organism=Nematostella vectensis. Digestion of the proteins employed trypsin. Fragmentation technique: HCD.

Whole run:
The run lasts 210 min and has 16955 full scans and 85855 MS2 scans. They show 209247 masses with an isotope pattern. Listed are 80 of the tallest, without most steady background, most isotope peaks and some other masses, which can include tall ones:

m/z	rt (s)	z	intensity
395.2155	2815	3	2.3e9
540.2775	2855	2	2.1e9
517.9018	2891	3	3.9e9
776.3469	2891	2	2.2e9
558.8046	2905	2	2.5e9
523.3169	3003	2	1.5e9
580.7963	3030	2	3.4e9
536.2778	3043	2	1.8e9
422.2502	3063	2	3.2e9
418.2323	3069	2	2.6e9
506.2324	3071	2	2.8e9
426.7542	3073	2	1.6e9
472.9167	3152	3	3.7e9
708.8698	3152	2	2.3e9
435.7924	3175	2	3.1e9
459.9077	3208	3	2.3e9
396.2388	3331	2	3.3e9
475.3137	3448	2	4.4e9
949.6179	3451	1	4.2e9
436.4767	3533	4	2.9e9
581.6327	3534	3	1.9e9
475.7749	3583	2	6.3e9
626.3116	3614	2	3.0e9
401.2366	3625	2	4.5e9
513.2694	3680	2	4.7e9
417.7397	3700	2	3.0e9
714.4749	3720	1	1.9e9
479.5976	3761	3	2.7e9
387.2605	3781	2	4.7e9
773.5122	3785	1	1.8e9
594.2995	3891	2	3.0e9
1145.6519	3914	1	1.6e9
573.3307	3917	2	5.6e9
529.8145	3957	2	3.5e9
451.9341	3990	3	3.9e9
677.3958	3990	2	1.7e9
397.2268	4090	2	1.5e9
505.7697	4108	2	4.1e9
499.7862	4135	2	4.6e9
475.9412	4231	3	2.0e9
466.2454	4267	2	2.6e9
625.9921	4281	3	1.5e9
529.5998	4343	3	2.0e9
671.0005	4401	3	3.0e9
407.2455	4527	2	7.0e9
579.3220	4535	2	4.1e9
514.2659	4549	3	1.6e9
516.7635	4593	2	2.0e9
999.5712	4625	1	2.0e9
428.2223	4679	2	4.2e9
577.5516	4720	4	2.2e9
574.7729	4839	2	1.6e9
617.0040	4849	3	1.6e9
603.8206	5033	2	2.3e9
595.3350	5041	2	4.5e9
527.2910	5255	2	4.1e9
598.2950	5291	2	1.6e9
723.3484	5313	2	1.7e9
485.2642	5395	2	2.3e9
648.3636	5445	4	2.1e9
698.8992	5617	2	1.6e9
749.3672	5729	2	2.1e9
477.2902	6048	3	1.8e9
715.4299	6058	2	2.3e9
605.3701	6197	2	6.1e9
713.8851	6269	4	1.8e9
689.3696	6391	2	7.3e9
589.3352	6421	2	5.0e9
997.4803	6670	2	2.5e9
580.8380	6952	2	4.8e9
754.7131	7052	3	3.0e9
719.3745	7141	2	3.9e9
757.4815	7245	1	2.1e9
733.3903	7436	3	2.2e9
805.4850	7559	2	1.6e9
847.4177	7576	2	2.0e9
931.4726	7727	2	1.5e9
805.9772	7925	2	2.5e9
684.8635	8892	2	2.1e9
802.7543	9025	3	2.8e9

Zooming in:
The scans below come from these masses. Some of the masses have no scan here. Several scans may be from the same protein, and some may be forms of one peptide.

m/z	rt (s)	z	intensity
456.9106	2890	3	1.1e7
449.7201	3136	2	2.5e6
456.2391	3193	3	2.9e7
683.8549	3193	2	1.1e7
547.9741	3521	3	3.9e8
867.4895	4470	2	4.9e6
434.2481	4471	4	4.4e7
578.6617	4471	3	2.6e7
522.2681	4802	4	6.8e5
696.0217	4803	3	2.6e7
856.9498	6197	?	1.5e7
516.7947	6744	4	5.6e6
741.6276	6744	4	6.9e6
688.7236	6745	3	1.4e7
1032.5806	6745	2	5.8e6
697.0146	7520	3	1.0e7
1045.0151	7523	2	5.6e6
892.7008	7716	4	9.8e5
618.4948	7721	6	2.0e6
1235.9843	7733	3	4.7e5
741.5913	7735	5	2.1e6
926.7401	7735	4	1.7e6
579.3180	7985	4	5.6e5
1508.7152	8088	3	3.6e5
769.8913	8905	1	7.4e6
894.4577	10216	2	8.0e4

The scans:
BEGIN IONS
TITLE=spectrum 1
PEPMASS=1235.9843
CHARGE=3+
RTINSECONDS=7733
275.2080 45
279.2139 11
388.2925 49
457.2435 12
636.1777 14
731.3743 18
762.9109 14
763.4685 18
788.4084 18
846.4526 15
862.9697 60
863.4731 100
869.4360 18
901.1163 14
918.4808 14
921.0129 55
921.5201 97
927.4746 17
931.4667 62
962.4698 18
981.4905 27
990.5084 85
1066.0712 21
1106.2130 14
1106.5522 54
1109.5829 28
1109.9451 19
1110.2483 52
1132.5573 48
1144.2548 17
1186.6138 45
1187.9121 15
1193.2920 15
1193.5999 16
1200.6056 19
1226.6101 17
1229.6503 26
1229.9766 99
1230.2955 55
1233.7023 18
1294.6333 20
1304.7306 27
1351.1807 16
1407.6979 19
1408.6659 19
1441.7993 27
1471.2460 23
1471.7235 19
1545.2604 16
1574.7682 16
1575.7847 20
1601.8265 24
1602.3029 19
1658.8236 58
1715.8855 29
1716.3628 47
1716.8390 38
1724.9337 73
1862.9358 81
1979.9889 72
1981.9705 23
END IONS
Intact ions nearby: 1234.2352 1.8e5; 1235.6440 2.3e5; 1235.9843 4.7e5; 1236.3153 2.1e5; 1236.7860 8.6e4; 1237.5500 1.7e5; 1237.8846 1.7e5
Candidate: YVDQGGNKRPGAFAIYLEPWHADILEFLDLKK as its M+2 isotope (confidence 90%)
Fragment matches: y2+ 275.2080, y3+ 388.2925, b14++ 731.3743, y6+ 763.4685, y14++ 862.9697, y14++ iso1 863.4731, b16++ 869.4360, y15-H2O++ 918.4808, b18-H2O++ 981.4905, b18++ 990.5084, b21++ 1200.6056, b12-NH3+ 1226.6101, p-NH3+++ 1229.6503, p-NH3+++ iso1 1229.9766, y10+ 1233.7023, y11+ 1304.7306, y12+ 1441.7993, b26++ 1471.2460, b29++ 1658.8236, y14+ 1724.9337, b18+ 1979.9889

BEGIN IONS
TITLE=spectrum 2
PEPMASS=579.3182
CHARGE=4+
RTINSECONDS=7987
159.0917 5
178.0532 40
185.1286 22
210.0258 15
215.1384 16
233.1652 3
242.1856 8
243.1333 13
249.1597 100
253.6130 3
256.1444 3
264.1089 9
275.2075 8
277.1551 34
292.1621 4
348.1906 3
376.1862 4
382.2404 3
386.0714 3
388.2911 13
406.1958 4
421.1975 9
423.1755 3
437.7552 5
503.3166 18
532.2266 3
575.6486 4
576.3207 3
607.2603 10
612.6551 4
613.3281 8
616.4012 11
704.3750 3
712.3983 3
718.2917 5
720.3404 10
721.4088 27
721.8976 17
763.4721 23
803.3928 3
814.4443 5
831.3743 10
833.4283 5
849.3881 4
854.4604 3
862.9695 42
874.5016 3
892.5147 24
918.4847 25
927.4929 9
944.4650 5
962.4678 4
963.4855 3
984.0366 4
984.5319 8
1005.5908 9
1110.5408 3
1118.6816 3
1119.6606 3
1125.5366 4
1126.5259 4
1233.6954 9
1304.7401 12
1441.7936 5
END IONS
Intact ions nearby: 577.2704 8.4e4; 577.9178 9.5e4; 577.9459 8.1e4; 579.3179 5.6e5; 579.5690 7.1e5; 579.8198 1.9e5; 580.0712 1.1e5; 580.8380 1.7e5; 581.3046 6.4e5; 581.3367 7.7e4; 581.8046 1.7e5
Candidate: AIYLEPWHADILEFLDLKK (confidence 99%)
Fragment matches: imm. W 159.0917, b2+ 185.1286, internal LE-CO 215.1384, internal LK 242.1856, internal LE 243.1333, internal IY-CO 249.1597, y2+ 275.2075, internal IY 277.1551, b3+ 348.1906, internal FLD 376.1862, y6++ 382.2404, y3+ 388.2911, internal YLE 406.1958, internal PWH 421.1975, y7-H2O++ 437.7552, y4+ 503.3166, y14+++ 575.6486, internal PWHAD 607.2603, y5+ 616.4012, y12-H2O++ 712.3983, internal PWHADI 720.3404, y12++ 721.4088, y6+ 763.4721, y13++ 814.4443, y14-NH3++ 854.4604, y14++ 862.9695, y7-H2O+ 874.5016, y7+ 892.5147, y15-H2O++ 918.4847, y15++ 927.4929, y16++ 984.0366, y16++ iso1 984.5319, y8+ 1005.5908, y9+ 1118.6816, y10+ 1233.6954, y11+ 1304.7401, y12+ 1441.7936

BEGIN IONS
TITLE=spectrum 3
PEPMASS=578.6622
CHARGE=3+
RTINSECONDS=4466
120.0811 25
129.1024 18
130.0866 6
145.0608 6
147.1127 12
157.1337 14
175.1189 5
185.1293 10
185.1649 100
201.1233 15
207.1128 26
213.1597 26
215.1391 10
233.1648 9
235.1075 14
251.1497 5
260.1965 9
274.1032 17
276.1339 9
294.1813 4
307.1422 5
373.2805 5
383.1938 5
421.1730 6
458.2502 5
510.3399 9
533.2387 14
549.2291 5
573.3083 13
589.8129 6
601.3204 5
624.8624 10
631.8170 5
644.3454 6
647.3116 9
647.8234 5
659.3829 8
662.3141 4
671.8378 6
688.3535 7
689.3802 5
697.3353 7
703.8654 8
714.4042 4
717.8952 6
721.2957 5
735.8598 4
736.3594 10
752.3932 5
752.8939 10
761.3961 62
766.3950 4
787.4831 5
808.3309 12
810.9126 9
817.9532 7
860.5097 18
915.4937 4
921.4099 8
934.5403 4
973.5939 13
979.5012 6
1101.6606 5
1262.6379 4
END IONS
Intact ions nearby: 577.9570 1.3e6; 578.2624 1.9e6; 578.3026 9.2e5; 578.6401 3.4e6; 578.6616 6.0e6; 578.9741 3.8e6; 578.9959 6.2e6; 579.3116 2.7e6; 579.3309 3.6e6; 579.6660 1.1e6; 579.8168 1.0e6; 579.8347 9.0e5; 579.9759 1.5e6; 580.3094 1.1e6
Candidate: VLSGEFQIVNHHLLK (confidence 99%)
Fragment matches: imm. F 120.0811, y1-H2O+ 129.1024, y1-NH3+ 130.0866, internal SG 145.0608, y1+ 147.1127, a2+ 185.1649, internal LS 201.1233, b2+ 213.1597, internal HL 251.1497, y2+ 260.1965, internal SGE 274.1032, internal FQ 276.1339, y3+ 373.2805, internal SGEF 421.1730, y4+ 510.3399, y10++ 624.8624, y11++ 689.3802, y12++ 717.8952, y13-NH3++ 752.8939, y14++ 817.9532, y7+ 860.5097, y8+ 973.5939, y9+ 1101.6606

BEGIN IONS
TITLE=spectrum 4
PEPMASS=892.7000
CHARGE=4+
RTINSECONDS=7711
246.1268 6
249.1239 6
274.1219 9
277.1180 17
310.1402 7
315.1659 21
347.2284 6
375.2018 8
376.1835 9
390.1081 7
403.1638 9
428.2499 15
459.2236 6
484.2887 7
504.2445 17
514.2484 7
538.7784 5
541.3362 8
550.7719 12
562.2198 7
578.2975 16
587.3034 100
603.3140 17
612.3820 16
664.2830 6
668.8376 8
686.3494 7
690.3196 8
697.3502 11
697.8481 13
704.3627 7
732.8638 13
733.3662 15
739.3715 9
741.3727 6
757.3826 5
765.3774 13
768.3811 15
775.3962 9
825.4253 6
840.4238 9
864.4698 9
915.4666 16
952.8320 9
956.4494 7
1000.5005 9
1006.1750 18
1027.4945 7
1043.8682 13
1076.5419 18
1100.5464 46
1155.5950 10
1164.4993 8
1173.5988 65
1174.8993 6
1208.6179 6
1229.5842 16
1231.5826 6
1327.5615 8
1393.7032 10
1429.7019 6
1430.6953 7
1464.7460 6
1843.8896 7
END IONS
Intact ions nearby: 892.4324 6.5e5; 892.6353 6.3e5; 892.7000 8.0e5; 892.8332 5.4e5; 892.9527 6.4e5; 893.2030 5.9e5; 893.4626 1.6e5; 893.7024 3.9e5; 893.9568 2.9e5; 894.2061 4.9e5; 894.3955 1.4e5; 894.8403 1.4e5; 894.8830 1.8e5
Candidate: NSLLIAPMPTASTAQILGNNESIEPYTSNIYSR as its M+2 isotope (confidence 35%); else NSLLIAPMPTASTAQILGN(deam)NESIEPYTSNIYSR as its M+1 isotope (confidence 25%); else NSLLIAPMPTASTAQILGNN(deam)ESIEPYTSNIYSR as its M+1 isotope (confidence 20%); else NSLLIAPMPTASTAQ(deam)ILGNNESIEPYTSNIYSR as its M+1 isotope (confidence 5%)
Fragment matches, taking the likeliest candidate: b3+ 315.1659, b4+ 428.2499, b5+ 541.3362, y9++ 550.7719, b6+ 612.3820, y6+ 739.3715, y7+ 840.4238, y9+ 1100.5464, y10+ 1229.5842, y12+ 1429.7019, y12+ iso1 1430.6953

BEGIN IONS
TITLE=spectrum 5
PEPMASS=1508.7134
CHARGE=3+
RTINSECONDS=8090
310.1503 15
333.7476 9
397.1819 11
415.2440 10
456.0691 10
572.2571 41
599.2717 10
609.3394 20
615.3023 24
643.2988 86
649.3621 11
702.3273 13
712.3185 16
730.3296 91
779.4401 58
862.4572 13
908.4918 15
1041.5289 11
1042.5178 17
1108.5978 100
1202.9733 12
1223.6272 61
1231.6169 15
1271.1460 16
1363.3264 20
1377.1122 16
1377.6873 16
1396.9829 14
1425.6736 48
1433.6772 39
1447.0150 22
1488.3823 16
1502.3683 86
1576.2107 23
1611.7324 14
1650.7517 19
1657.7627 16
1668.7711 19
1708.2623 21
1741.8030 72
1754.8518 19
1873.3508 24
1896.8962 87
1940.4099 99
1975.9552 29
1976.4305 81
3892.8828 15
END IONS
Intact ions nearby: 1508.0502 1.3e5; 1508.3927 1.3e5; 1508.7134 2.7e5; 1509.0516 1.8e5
Candidate: WFTHASPTLFNAGTN(deam)RPQMSSC(cam)FLLTMSDDSIEGIYGTLR as its M+1 isotope (confidence 45%); else WFTHASPTLFN(deam)AGTNRPQMSSC(cam)FLLTMSDDSIEGIYGTLR as its M+1 isotope (confidence 30%); else WFTHASPTLFNAGTNRPQ(deam)MSSC(cam)FLLTMSDDSIEGIYGTLR as its M+1 isotope (confidence 15%)
Fragment matches, taking the likeliest candidate: internal THA 310.1503, internal THAS 397.1819, b4+ 572.2571, y5+ 609.3394, a5+ 615.3023, b5+ 643.2988, b6-H2O+ 712.3185, b6+ 730.3296, y7+ 779.4401, y8+ 908.4918, y10+ 1108.5978, y11+ 1223.6272, y13+ 1425.6736, b25++ 1433.6772, p-H2O+++ 1502.3683, b29++ 1650.7517, y15+ 1657.7627, b30++ 1708.2623, y31++ 1741.8030, y36++ 1976.4305

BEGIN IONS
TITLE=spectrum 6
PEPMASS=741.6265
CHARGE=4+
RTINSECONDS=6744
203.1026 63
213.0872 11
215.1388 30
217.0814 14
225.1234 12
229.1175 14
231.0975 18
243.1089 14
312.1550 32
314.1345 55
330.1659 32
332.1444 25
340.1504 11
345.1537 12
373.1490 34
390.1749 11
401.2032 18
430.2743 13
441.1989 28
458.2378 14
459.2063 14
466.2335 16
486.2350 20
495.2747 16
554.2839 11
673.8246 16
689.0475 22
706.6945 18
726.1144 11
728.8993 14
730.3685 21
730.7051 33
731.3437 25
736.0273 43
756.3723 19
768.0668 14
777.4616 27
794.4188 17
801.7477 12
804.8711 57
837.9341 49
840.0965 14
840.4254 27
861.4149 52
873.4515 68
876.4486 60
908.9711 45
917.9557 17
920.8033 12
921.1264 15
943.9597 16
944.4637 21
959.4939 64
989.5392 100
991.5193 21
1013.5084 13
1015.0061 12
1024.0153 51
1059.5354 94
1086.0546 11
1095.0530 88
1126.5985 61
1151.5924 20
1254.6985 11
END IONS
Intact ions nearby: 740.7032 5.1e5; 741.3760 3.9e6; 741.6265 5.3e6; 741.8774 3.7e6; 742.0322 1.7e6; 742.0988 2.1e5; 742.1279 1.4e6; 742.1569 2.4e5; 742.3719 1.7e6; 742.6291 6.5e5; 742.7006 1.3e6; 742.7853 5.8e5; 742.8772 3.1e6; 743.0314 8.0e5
Candidate: TTELDTLAAETAASMTTKHPDYAILAAR as its M+1 isotope (confidence 99%)
Fragment matches: b2+ 203.1026, internal PD 213.0872, internal TL 215.1388, internal DT 217.0814, internal LD 229.1175, internal TE 231.0975, internal LDT-H2O 312.1550, b3-H2O+ 314.1345, internal LDT 330.1659, b3+ 332.1444, internal DTLA 401.2032, y4+ 430.2743, internal TELD 459.2063, y9++ 495.2747, y20+++ 706.6945, y13++ 728.8993, y21+++ 730.3685, y21+++ iso1 730.7051, b7-H2O+ 756.3723, y22+++ 768.0668, y7+ 777.4616, y14++ 794.4188, y23+++ 801.7477, y15++ 837.9341, y24+++ 840.0965, y24+++ iso1 840.4254, y16++ 873.4515, y17++ 908.9711, y26+++ 920.8033, y18++ 959.4939, y9+ 989.5392, y19-H2O++ 1015.0061, y19++ 1024.0153, y20++ 1059.5354, y21-H2O++ 1086.0546, y21++ 1095.0530, y10+ 1126.5985, y22++ 1151.5924, y11+ 1254.6985

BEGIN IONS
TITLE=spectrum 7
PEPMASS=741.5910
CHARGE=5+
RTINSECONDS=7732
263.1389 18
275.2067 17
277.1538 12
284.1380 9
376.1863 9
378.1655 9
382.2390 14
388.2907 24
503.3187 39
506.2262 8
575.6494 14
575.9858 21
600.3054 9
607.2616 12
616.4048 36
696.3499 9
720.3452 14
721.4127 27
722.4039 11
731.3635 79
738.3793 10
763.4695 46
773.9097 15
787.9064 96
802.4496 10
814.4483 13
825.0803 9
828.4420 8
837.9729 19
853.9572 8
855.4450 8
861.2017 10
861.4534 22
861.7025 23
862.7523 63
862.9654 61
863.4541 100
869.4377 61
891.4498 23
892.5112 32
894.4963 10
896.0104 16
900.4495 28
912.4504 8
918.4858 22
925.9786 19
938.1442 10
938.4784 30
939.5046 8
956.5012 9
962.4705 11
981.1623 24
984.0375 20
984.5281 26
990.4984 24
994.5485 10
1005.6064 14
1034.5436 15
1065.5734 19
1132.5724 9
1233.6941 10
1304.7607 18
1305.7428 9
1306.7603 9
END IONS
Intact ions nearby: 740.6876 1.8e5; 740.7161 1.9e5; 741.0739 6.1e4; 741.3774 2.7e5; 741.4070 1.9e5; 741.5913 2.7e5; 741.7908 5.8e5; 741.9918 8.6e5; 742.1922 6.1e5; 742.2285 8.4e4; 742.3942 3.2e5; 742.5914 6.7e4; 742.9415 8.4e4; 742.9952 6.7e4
Against scan 2, the neutral mass is about 1389.67 Da heavier. The peaks in common include that scan's y8+, y10+, y11+, y12++, y13++, y14++, y14+++ and y16++.
Candidate: YVDQGGNKRPGAFAIYLEPWHADILEFLDLKK (confidence 99%)
Fragment matches: b2+ 263.1389, y2+ 275.2067, internal IY 277.1538, internal PW 284.1380, internal FLD 376.1863, b3+ 378.1655, y6++ 382.2390, y3+ 388.2907, y4+ 503.3187, b4+ 506.2262, y14+++ 575.6494, y14+++ iso1 575.9858, internal PWHAD 607.2616, y5+ 616.4048, internal PWHADI 720.3452, y12++ 721.4127, b14++ 731.3635, y6+ 763.4695, b15++ 787.9064, y13++ 814.4483, y14-H2O++ 853.9572, b23+++ 862.7523, y14++ 862.9654, b16++ 869.4377, y7+ 892.5112, b24+++ 900.4495, y15-H2O++ 918.4858, b17++ 925.9786, b25+++ 938.1442, b25+++ iso1 938.4784, b26+++ 981.1623, y16++ 984.0375, b18++ 990.4984, y8+ 1005.6064, y17++ 1065.5734, y10+ 1233.6941, y11+ 1304.7607

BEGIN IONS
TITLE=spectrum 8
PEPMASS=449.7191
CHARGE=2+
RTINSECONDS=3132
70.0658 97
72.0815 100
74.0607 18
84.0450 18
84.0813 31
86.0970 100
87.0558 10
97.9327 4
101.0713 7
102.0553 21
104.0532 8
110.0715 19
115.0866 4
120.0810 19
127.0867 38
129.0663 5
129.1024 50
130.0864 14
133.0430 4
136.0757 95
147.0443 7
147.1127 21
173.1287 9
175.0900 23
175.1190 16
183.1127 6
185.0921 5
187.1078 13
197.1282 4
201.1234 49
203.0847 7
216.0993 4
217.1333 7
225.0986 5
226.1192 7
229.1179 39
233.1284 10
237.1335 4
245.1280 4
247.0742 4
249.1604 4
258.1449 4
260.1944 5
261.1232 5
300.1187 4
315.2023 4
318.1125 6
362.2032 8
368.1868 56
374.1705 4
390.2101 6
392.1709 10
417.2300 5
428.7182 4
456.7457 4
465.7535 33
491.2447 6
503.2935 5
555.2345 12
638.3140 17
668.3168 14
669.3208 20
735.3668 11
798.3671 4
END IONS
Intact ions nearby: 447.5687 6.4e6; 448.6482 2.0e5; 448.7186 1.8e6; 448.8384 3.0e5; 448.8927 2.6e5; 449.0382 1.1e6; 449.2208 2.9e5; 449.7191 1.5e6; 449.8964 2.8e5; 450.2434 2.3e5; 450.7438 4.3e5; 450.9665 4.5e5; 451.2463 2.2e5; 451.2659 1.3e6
Candidate: YPFESQK (confidence 98%)
Fragment matches: imm. P 70.0658, imm. E-H2O 84.0450, imm. K-NH3 84.0813, imm. Q 101.0713, imm. E 102.0553, imm. F 120.0810, y1-H2O+ 129.1024, y1-NH3+ 130.0864, imm. Y 136.0757, y1+ 147.1127, a2+ 233.1284, y2-NH3+ 258.1449, b2+ 261.1232, y3+ 362.2032, y6++ 368.1868, internal PFE 374.1705, y4+ 491.2447, y5+ 638.3140, y6+ 735.3668

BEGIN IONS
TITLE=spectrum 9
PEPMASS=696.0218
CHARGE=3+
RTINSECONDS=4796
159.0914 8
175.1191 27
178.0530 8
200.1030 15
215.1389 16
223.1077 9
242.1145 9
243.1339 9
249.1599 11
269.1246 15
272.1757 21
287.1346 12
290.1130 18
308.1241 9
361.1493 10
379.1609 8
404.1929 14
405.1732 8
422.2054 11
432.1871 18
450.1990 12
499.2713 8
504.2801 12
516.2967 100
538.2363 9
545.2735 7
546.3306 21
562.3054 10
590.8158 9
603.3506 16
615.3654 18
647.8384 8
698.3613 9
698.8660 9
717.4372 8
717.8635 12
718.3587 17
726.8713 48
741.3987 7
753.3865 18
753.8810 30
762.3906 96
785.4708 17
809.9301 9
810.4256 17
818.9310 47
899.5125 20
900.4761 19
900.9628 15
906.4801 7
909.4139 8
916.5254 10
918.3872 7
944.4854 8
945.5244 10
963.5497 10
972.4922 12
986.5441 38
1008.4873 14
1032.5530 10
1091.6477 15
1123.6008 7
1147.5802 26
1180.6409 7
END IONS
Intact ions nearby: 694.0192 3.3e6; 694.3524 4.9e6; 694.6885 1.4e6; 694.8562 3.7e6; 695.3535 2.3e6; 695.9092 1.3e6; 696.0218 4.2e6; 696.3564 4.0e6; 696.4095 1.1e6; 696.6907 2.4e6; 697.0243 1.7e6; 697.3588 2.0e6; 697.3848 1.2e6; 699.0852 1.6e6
Candidate: AAGSYIAGTNGHSNGLVPMLR (confidence 99%)
Fragment matches: y1+ 175.1191, b3+ 200.1030, b4-H2O+ 269.1246, b4+ 287.1346, internal GSY-H2O 290.1130, internal GSY 308.1241, internal AGSY 379.1609, a5+ 422.2054, b5-H2O+ 432.1871, b5+ 450.1990, y4-NH3+ 499.2713, y4+ 516.2967, b6-H2O+ 545.2735, y10++ 562.3054, y11++ 590.8158, y5+ 615.3654, y12++ 647.8384, y13++ 698.3613, y13++ iso1 698.8660, y14-H2O++ 717.8635, y14-NH3++ 718.3587, y14++ 726.8713, y15-H2O++ 753.3865, y15-NH3++ 753.8810, y15++ 762.3906, y7+ 785.4708, y16-H2O++ 809.9301, y16-NH3++ 810.4256, y16++ 818.9310, y8+ 899.5125, y19++ 972.4922, y9+ 986.5441, y10+ 1123.6008

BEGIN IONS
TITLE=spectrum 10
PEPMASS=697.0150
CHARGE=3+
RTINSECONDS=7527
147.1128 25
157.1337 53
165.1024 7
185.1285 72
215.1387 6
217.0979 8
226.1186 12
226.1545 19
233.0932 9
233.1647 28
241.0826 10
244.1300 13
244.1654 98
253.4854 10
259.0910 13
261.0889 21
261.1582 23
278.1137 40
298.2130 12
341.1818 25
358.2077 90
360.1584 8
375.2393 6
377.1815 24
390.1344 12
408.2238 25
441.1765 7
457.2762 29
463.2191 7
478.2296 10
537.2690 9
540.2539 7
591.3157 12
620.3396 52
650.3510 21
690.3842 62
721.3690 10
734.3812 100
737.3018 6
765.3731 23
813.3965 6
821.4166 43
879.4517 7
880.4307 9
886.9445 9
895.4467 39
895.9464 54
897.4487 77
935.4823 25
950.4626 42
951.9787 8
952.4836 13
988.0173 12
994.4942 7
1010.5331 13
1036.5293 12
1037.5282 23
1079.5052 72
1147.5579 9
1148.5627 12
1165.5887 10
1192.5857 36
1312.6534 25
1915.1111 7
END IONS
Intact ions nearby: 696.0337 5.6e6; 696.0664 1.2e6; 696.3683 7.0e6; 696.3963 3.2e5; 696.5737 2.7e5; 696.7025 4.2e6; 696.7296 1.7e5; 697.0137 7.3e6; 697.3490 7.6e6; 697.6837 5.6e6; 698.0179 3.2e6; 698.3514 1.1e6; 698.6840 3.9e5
Candidate: KVFSEVMEELYNYVNPK (confidence 99%)
Fragment matches: y1+ 147.1128, y2-H2O+ 226.1545, internal ME-CO 233.0932, internal EE-H2O 241.0826, y2+ 244.1654, internal EE 259.0910, internal ME 261.0889, internal YN 278.1137, y3-NH3+ 341.1818, y3+ 358.2077, internal EVM 360.1584, b3+ 375.2393, internal NYV 377.1815, internal MEE 390.1344, internal YNY 441.1765, y4+ 457.2762, internal VFSE 463.2191, b9++ 540.2539, b5+ 591.3157, y5+ 620.3396, b6+ 690.3842, y6+ 734.3812, b7+ 821.4166, y7+ 897.4487, b8+ 950.4626, y8+ 1010.5331, b9+ 1079.5052, b10+ 1192.5857
Likely interfering peptide: LAIFSDKFQTGLDLEFNK, 3+, precursor 696.03. Ions: b2+ 185.1285, b3+ 298.2130, y3+ 408.2238, y4+ 537.2690, y5+ 650.3510, y6+ 765.3731, y8+ 935.4823, y9+ 1036.5293

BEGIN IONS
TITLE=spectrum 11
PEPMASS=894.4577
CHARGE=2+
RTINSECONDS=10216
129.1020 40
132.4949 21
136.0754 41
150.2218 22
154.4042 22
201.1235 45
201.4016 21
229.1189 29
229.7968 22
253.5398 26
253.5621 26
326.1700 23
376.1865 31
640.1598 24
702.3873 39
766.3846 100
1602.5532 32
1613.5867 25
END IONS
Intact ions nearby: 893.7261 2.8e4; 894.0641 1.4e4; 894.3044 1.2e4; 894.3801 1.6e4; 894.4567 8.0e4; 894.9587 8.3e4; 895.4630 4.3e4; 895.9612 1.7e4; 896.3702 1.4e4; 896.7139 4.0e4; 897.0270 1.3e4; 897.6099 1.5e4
Candidate: DLFYALWIPDLFM(ox)K (confidence 60%)
Fragment matches: y1-H2O+ 129.1020, imm. Y 136.0754, a2+ 201.1235, b2+ 229.1189, internal IPD 326.1700, b3+ 376.1865, y6-CH4SO+ 702.3873, y6+ 766.3846

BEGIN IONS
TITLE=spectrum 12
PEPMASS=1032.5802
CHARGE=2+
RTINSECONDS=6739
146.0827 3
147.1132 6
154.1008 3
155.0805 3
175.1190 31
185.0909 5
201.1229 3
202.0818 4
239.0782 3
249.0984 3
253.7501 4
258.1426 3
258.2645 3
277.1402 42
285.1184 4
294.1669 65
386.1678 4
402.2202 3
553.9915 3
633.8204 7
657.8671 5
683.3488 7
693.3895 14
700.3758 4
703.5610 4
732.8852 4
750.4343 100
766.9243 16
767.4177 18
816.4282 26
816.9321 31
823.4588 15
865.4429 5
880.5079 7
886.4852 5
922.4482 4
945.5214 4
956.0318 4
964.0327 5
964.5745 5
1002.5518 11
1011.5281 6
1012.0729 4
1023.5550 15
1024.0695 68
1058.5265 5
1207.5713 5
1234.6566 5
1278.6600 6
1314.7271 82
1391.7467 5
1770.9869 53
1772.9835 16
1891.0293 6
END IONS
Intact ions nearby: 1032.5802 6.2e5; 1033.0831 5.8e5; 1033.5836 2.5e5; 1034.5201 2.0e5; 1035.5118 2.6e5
Candidate: HRPIGIGVQGLADAFILMR (confidence 99%)
Fragment matches: y1+ 175.1190, b2-NH3+ 277.1402, b2+ 294.1669, y3-NH3+ 402.2202, b13++ 657.8671, b14++ 693.3895, y6+ 750.4343, b15++ 766.9243, b16++ 823.4588, b18++ 945.5214, p-NH3++ 1024.0695, y11+ 1234.6566, b13+ 1314.7271, y17+ 1770.9869

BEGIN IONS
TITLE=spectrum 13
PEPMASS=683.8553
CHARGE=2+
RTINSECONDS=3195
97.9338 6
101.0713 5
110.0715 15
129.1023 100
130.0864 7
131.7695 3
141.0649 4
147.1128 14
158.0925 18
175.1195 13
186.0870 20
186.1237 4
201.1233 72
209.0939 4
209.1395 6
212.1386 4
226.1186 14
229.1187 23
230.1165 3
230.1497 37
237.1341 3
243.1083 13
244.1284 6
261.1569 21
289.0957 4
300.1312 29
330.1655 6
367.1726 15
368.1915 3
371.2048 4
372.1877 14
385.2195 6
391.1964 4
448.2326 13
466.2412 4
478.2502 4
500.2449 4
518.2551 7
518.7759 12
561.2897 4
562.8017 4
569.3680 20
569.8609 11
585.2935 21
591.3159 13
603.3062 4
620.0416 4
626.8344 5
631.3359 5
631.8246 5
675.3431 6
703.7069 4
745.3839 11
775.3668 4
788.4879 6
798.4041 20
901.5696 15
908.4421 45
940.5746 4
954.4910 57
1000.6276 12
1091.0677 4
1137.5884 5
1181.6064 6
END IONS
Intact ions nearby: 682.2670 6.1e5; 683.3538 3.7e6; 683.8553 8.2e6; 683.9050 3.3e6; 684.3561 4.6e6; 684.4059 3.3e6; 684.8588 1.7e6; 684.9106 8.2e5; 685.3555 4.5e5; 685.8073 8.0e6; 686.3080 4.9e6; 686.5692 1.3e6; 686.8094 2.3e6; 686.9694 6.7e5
Candidate: NAGGIGVNVHC(cam)IR (confidence 99%)
Fragment matches: imm. H 110.0715, a2+ 158.0925, y1+ 175.1195, b2+ 186.0870, b3+ 243.1083, b4+ 300.1312, y6-NH3++ 391.1964, y3+ 448.2326, y10++ 562.8017, y4+ 585.2935, y11++ 591.3159, y12++ 626.8344, p-NH3++ 675.3431, y6+ 798.4041, y8+ 954.4910, y11+ 1181.6064
Likely interfering peptide: DITKYNLEQNK, 2+, precursor 683.35. Ions: y1+ 147.1128, b2+ 229.1187, y2+ 261.1569, b3+ 330.1655, y4+ 518.2551, y5+ 631.3359, y6+ 745.3839, y7+ 908.4421, y9+ 1137.5884

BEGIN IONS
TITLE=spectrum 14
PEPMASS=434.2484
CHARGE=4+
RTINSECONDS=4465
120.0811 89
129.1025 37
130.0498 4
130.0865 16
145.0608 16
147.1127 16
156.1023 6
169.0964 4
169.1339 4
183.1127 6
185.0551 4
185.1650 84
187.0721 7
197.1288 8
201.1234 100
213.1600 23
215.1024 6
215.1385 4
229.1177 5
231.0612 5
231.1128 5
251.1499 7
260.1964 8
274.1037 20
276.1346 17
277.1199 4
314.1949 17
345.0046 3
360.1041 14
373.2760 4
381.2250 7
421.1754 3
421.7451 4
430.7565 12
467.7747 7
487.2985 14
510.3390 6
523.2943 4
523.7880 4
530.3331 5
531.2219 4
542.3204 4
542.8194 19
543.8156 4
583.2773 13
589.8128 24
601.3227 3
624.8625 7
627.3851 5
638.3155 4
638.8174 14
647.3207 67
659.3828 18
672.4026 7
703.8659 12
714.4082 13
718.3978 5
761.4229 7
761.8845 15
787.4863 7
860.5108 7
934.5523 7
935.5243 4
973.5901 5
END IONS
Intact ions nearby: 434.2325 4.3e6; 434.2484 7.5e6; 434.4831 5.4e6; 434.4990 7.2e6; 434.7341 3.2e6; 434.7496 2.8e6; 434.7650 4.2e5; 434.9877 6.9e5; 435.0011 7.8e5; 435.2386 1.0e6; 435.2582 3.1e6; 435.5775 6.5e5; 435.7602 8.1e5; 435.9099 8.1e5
Same neutral mass as scan 3, at another charge and at about the same time. The peaks in common include scan 3's b2+, y1+, y2+, y3+, y4+, y7+, y8+ and y10++.
Candidate: VLSGEFQIVNHHLLK (confidence 99%)
Fragment matches: imm. F 120.0811, y1-H2O+ 129.1025, y1-NH3+ 130.0865, y1+ 147.1127, a2+ 185.1650, b2+ 213.1600, y2+ 260.1964, internal SGE 274.1037, y3+ 373.2760, y6++ 381.2250, y7++ 430.7565, y8++ 487.2985, y4+ 510.3390, y9-NH3++ 542.8194, y10++ 624.8625, y13++ 761.4229, y7+ 860.5108, y8+ 973.5901

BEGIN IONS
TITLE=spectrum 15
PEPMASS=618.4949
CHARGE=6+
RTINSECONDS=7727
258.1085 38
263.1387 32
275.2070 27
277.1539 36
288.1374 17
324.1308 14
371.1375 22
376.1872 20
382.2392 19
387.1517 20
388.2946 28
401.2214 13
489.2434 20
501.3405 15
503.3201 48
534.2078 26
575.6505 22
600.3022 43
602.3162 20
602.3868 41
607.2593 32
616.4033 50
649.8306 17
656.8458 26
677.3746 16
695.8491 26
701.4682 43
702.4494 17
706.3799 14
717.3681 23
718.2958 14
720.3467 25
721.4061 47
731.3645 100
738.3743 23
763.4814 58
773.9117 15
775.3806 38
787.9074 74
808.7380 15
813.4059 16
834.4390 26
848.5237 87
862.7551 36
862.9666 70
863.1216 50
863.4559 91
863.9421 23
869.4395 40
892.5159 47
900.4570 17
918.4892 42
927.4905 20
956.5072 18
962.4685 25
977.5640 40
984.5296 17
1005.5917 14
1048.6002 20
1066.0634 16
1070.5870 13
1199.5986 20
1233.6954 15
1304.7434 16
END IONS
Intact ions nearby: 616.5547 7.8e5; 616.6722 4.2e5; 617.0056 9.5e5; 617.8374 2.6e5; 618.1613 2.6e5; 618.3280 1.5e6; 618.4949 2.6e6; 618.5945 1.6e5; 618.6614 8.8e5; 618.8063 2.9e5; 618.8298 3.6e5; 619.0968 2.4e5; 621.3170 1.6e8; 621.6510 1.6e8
Candidate: YVDQGGNKRPGAFAIYLEPWHADILEFLDLKK as its M+2 isotope (confidence 99%)
Fragment matches: b2+ 263.1387, y2+ 275.2070, internal IY 277.1539, internal HAD 324.1308, internal FLD 376.1872, y6++ 382.2392, y3+ 388.2946, y4+ 503.3201, y14+++ 575.6505, internal PWHAD 607.2593, y5+ 616.4033, b13++ 695.8491, internal PWHADI 720.3467, y12++ 721.4061, b14++ 731.3645, y6+ 763.4814, b15++ 787.9074, b23+++ 862.7551, y14++ 862.9666, b16++ 869.4395, y7+ 892.5159, b24+++ 900.4570, y15-H2O++ 918.4892, y15++ 927.4905, y8+ 1005.5917, y10+ 1233.6954, y11+ 1304.7434

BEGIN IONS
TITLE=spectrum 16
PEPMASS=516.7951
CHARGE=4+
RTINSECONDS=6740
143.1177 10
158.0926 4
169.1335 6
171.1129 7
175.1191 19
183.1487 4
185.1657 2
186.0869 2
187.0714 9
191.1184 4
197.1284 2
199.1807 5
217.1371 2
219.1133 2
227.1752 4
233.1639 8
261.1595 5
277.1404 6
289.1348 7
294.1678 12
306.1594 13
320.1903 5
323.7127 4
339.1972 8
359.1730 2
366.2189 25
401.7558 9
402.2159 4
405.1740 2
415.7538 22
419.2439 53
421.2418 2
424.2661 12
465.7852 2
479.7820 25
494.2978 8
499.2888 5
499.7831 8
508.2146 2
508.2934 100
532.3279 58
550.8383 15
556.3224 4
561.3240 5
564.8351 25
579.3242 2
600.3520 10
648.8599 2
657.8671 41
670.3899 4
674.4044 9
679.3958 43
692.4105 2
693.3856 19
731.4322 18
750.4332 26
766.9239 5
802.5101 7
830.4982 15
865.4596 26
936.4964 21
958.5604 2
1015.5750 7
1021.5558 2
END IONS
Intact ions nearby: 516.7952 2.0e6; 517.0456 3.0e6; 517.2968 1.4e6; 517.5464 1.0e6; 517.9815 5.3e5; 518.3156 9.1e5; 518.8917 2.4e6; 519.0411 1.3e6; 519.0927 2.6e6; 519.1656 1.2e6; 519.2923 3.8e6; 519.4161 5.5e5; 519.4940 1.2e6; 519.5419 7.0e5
The same neutral mass as scan 12, in a different charge state and at about the same time. Recurring here: that scan's b2+, b13++, b14++, b15++, y1+ and y6+.
Candidate: HRPIGIGVQGLADAFILMR (confidence 99%)
Fragment matches: internal IG-CO 143.1177, y1-NH3+ 158.0926, internal IG 171.1129, y1+ 175.1191, internal QG 186.0869, internal AD 187.0714, internal AF-CO 191.1184, internal IL-CO 199.1807, internal AF 219.1133, internal IL 227.1752, internal FI-CO 233.1639, internal FI 261.1595, b2-NH3+ 277.1404, y2-NH3+ 289.1348, b2+ 294.1678, y2+ 306.1594, b9+++ 320.1903, b10+++ 339.1972, b7++ 366.2189, y3-NH3+ 402.2159, internal ADAF 405.1740, b8++ 415.7538, y3+ 419.2439, internal RPIG 424.2661, b9++ 479.7820, b10-H2O++ 499.2888, b10-NH3++ 499.7831, b10++ 508.2934, y4+ 532.3279, b11-NH3++ 556.3224, b5+ 561.3240, b11++ 564.8351, b12++ 600.3520, b13-H2O++ 648.8599, b13++ 657.8671, b6+ 674.4044, y5+ 679.3958, b14++ 693.3856, b7+ 731.4322, y6+ 750.4332, b15++ 766.9239, b8+ 830.4982, y7+ 865.4596, y8+ 936.4964, b9+ 958.5604, b10+ 1015.5750

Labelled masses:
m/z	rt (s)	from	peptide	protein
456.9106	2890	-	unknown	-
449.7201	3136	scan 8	YPFESQK	Ribonucleoside-diphosphate reductase (A7RFW8)
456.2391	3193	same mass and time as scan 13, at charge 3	NAGGIGVNVHC(cam)IR	Ribonucleoside-diphosphate reductase (A7RFW8)
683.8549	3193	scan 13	NAGGIGVNVHC(cam)IR	Ribonucleoside-diphosphate reductase (A7RFW8)
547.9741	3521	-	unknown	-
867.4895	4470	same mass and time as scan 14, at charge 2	VLSGEFQIVNHHLLK	Ribonucleoside-diphosphate reductase (A7RFW8)
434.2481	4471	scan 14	VLSGEFQIVNHHLLK	Ribonucleoside-diphosphate reductase (A7RFW8)
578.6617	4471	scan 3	VLSGEFQIVNHHLLK	Ribonucleoside-diphosphate reductase (A7RFW8)
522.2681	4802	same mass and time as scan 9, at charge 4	AAGSYIAGTNGHSNGLVPMLR	Ribonucleoside-diphosphate reductase (A7RFW8)
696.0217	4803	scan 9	AAGSYIAGTNGHSNGLVPMLR	Ribonucleoside-diphosphate reductase (A7RFW8)
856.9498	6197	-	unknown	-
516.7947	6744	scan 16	HRPIGIGVQGLADAFILMR	Ribonucleoside-diphosphate reductase (A7RFW8)
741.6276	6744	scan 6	TTELDTLAAETAASMTTKHPDYAILAAR as its M+1 isotope	Ribonucleoside-diphosphate reductase (A7RFW8)
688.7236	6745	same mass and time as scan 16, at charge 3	HRPIGIGVQGLADAFILMR	Ribonucleoside-diphosphate reductase (A7RFW8)
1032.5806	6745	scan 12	HRPIGIGVQGLADAFILMR	Ribonucleoside-diphosphate reductase (A7RFW8)
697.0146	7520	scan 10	KVFSEVMEELYNYVNPK	Ribonucleoside-diphosphate reductase (A7RFW8)
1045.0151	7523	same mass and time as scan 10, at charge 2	KVFSEVMEELYNYVNPK	Ribonucleoside-diphosphate reductase (A7RFW8)
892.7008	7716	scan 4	NSLLIAPMPTASTAQILGNNESIEPYTSNIYSR as its M+2 isotope (uncertain)	Ribonucleoside-diphosphate reductase (A7RFW8)
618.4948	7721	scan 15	YVDQGGNKRPGAFAIYLEPWHADILEFLDLKK as its M+2 isotope	Ribonucleoside-diphosphate reductase (A7RFW8)
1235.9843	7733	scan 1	YVDQGGNKRPGAFAIYLEPWHADILEFLDLKK as its M+2 isotope	Ribonucleoside-diphosphate reductase (A7RFW8)
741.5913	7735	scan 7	YVDQGGNKRPGAFAIYLEPWHADILEFLDLKK	Ribonucleoside-diphosphate reductase (A7RFW8)
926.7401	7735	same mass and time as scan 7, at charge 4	YVDQGGNKRPGAFAIYLEPWHADILEFLDLKK	Ribonucleoside-diphosphate reductase (A7RFW8)
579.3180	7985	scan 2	AIYLEPWHADILEFLDLKK	Ribonucleoside-diphosphate reductase (A7RFW8)
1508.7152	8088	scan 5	WFTHASPTLFNAGTN(deam)RPQMSSC(cam)FLLTMSDDSIEGIYGTLR as its M+1 isotope (uncertain)	Ribonucleoside-diphosphate reductase (A7RFW8)
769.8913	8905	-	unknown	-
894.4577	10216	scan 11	DLFYALWIPDLFM(ox)K (uncertain)	Ribonucleoside-diphosphate reductase (A7RFW8), if the peptide is right

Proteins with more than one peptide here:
- Scans 1, 2, 3, 4, 5, 6, 7, 8, 9, 10, 12, 13, 14, 15 and 16: 11 peptides of Ribonucleoside-diphosphate reductase (NEMVEDRAFT_v1g158066, A7RFW8). These scans cover residues 63-90, 102-118, 207-246, 254-287, 295-326, 511-536, 608-640 and 642-656 of its 810 residues. Scan 11 may belong here too.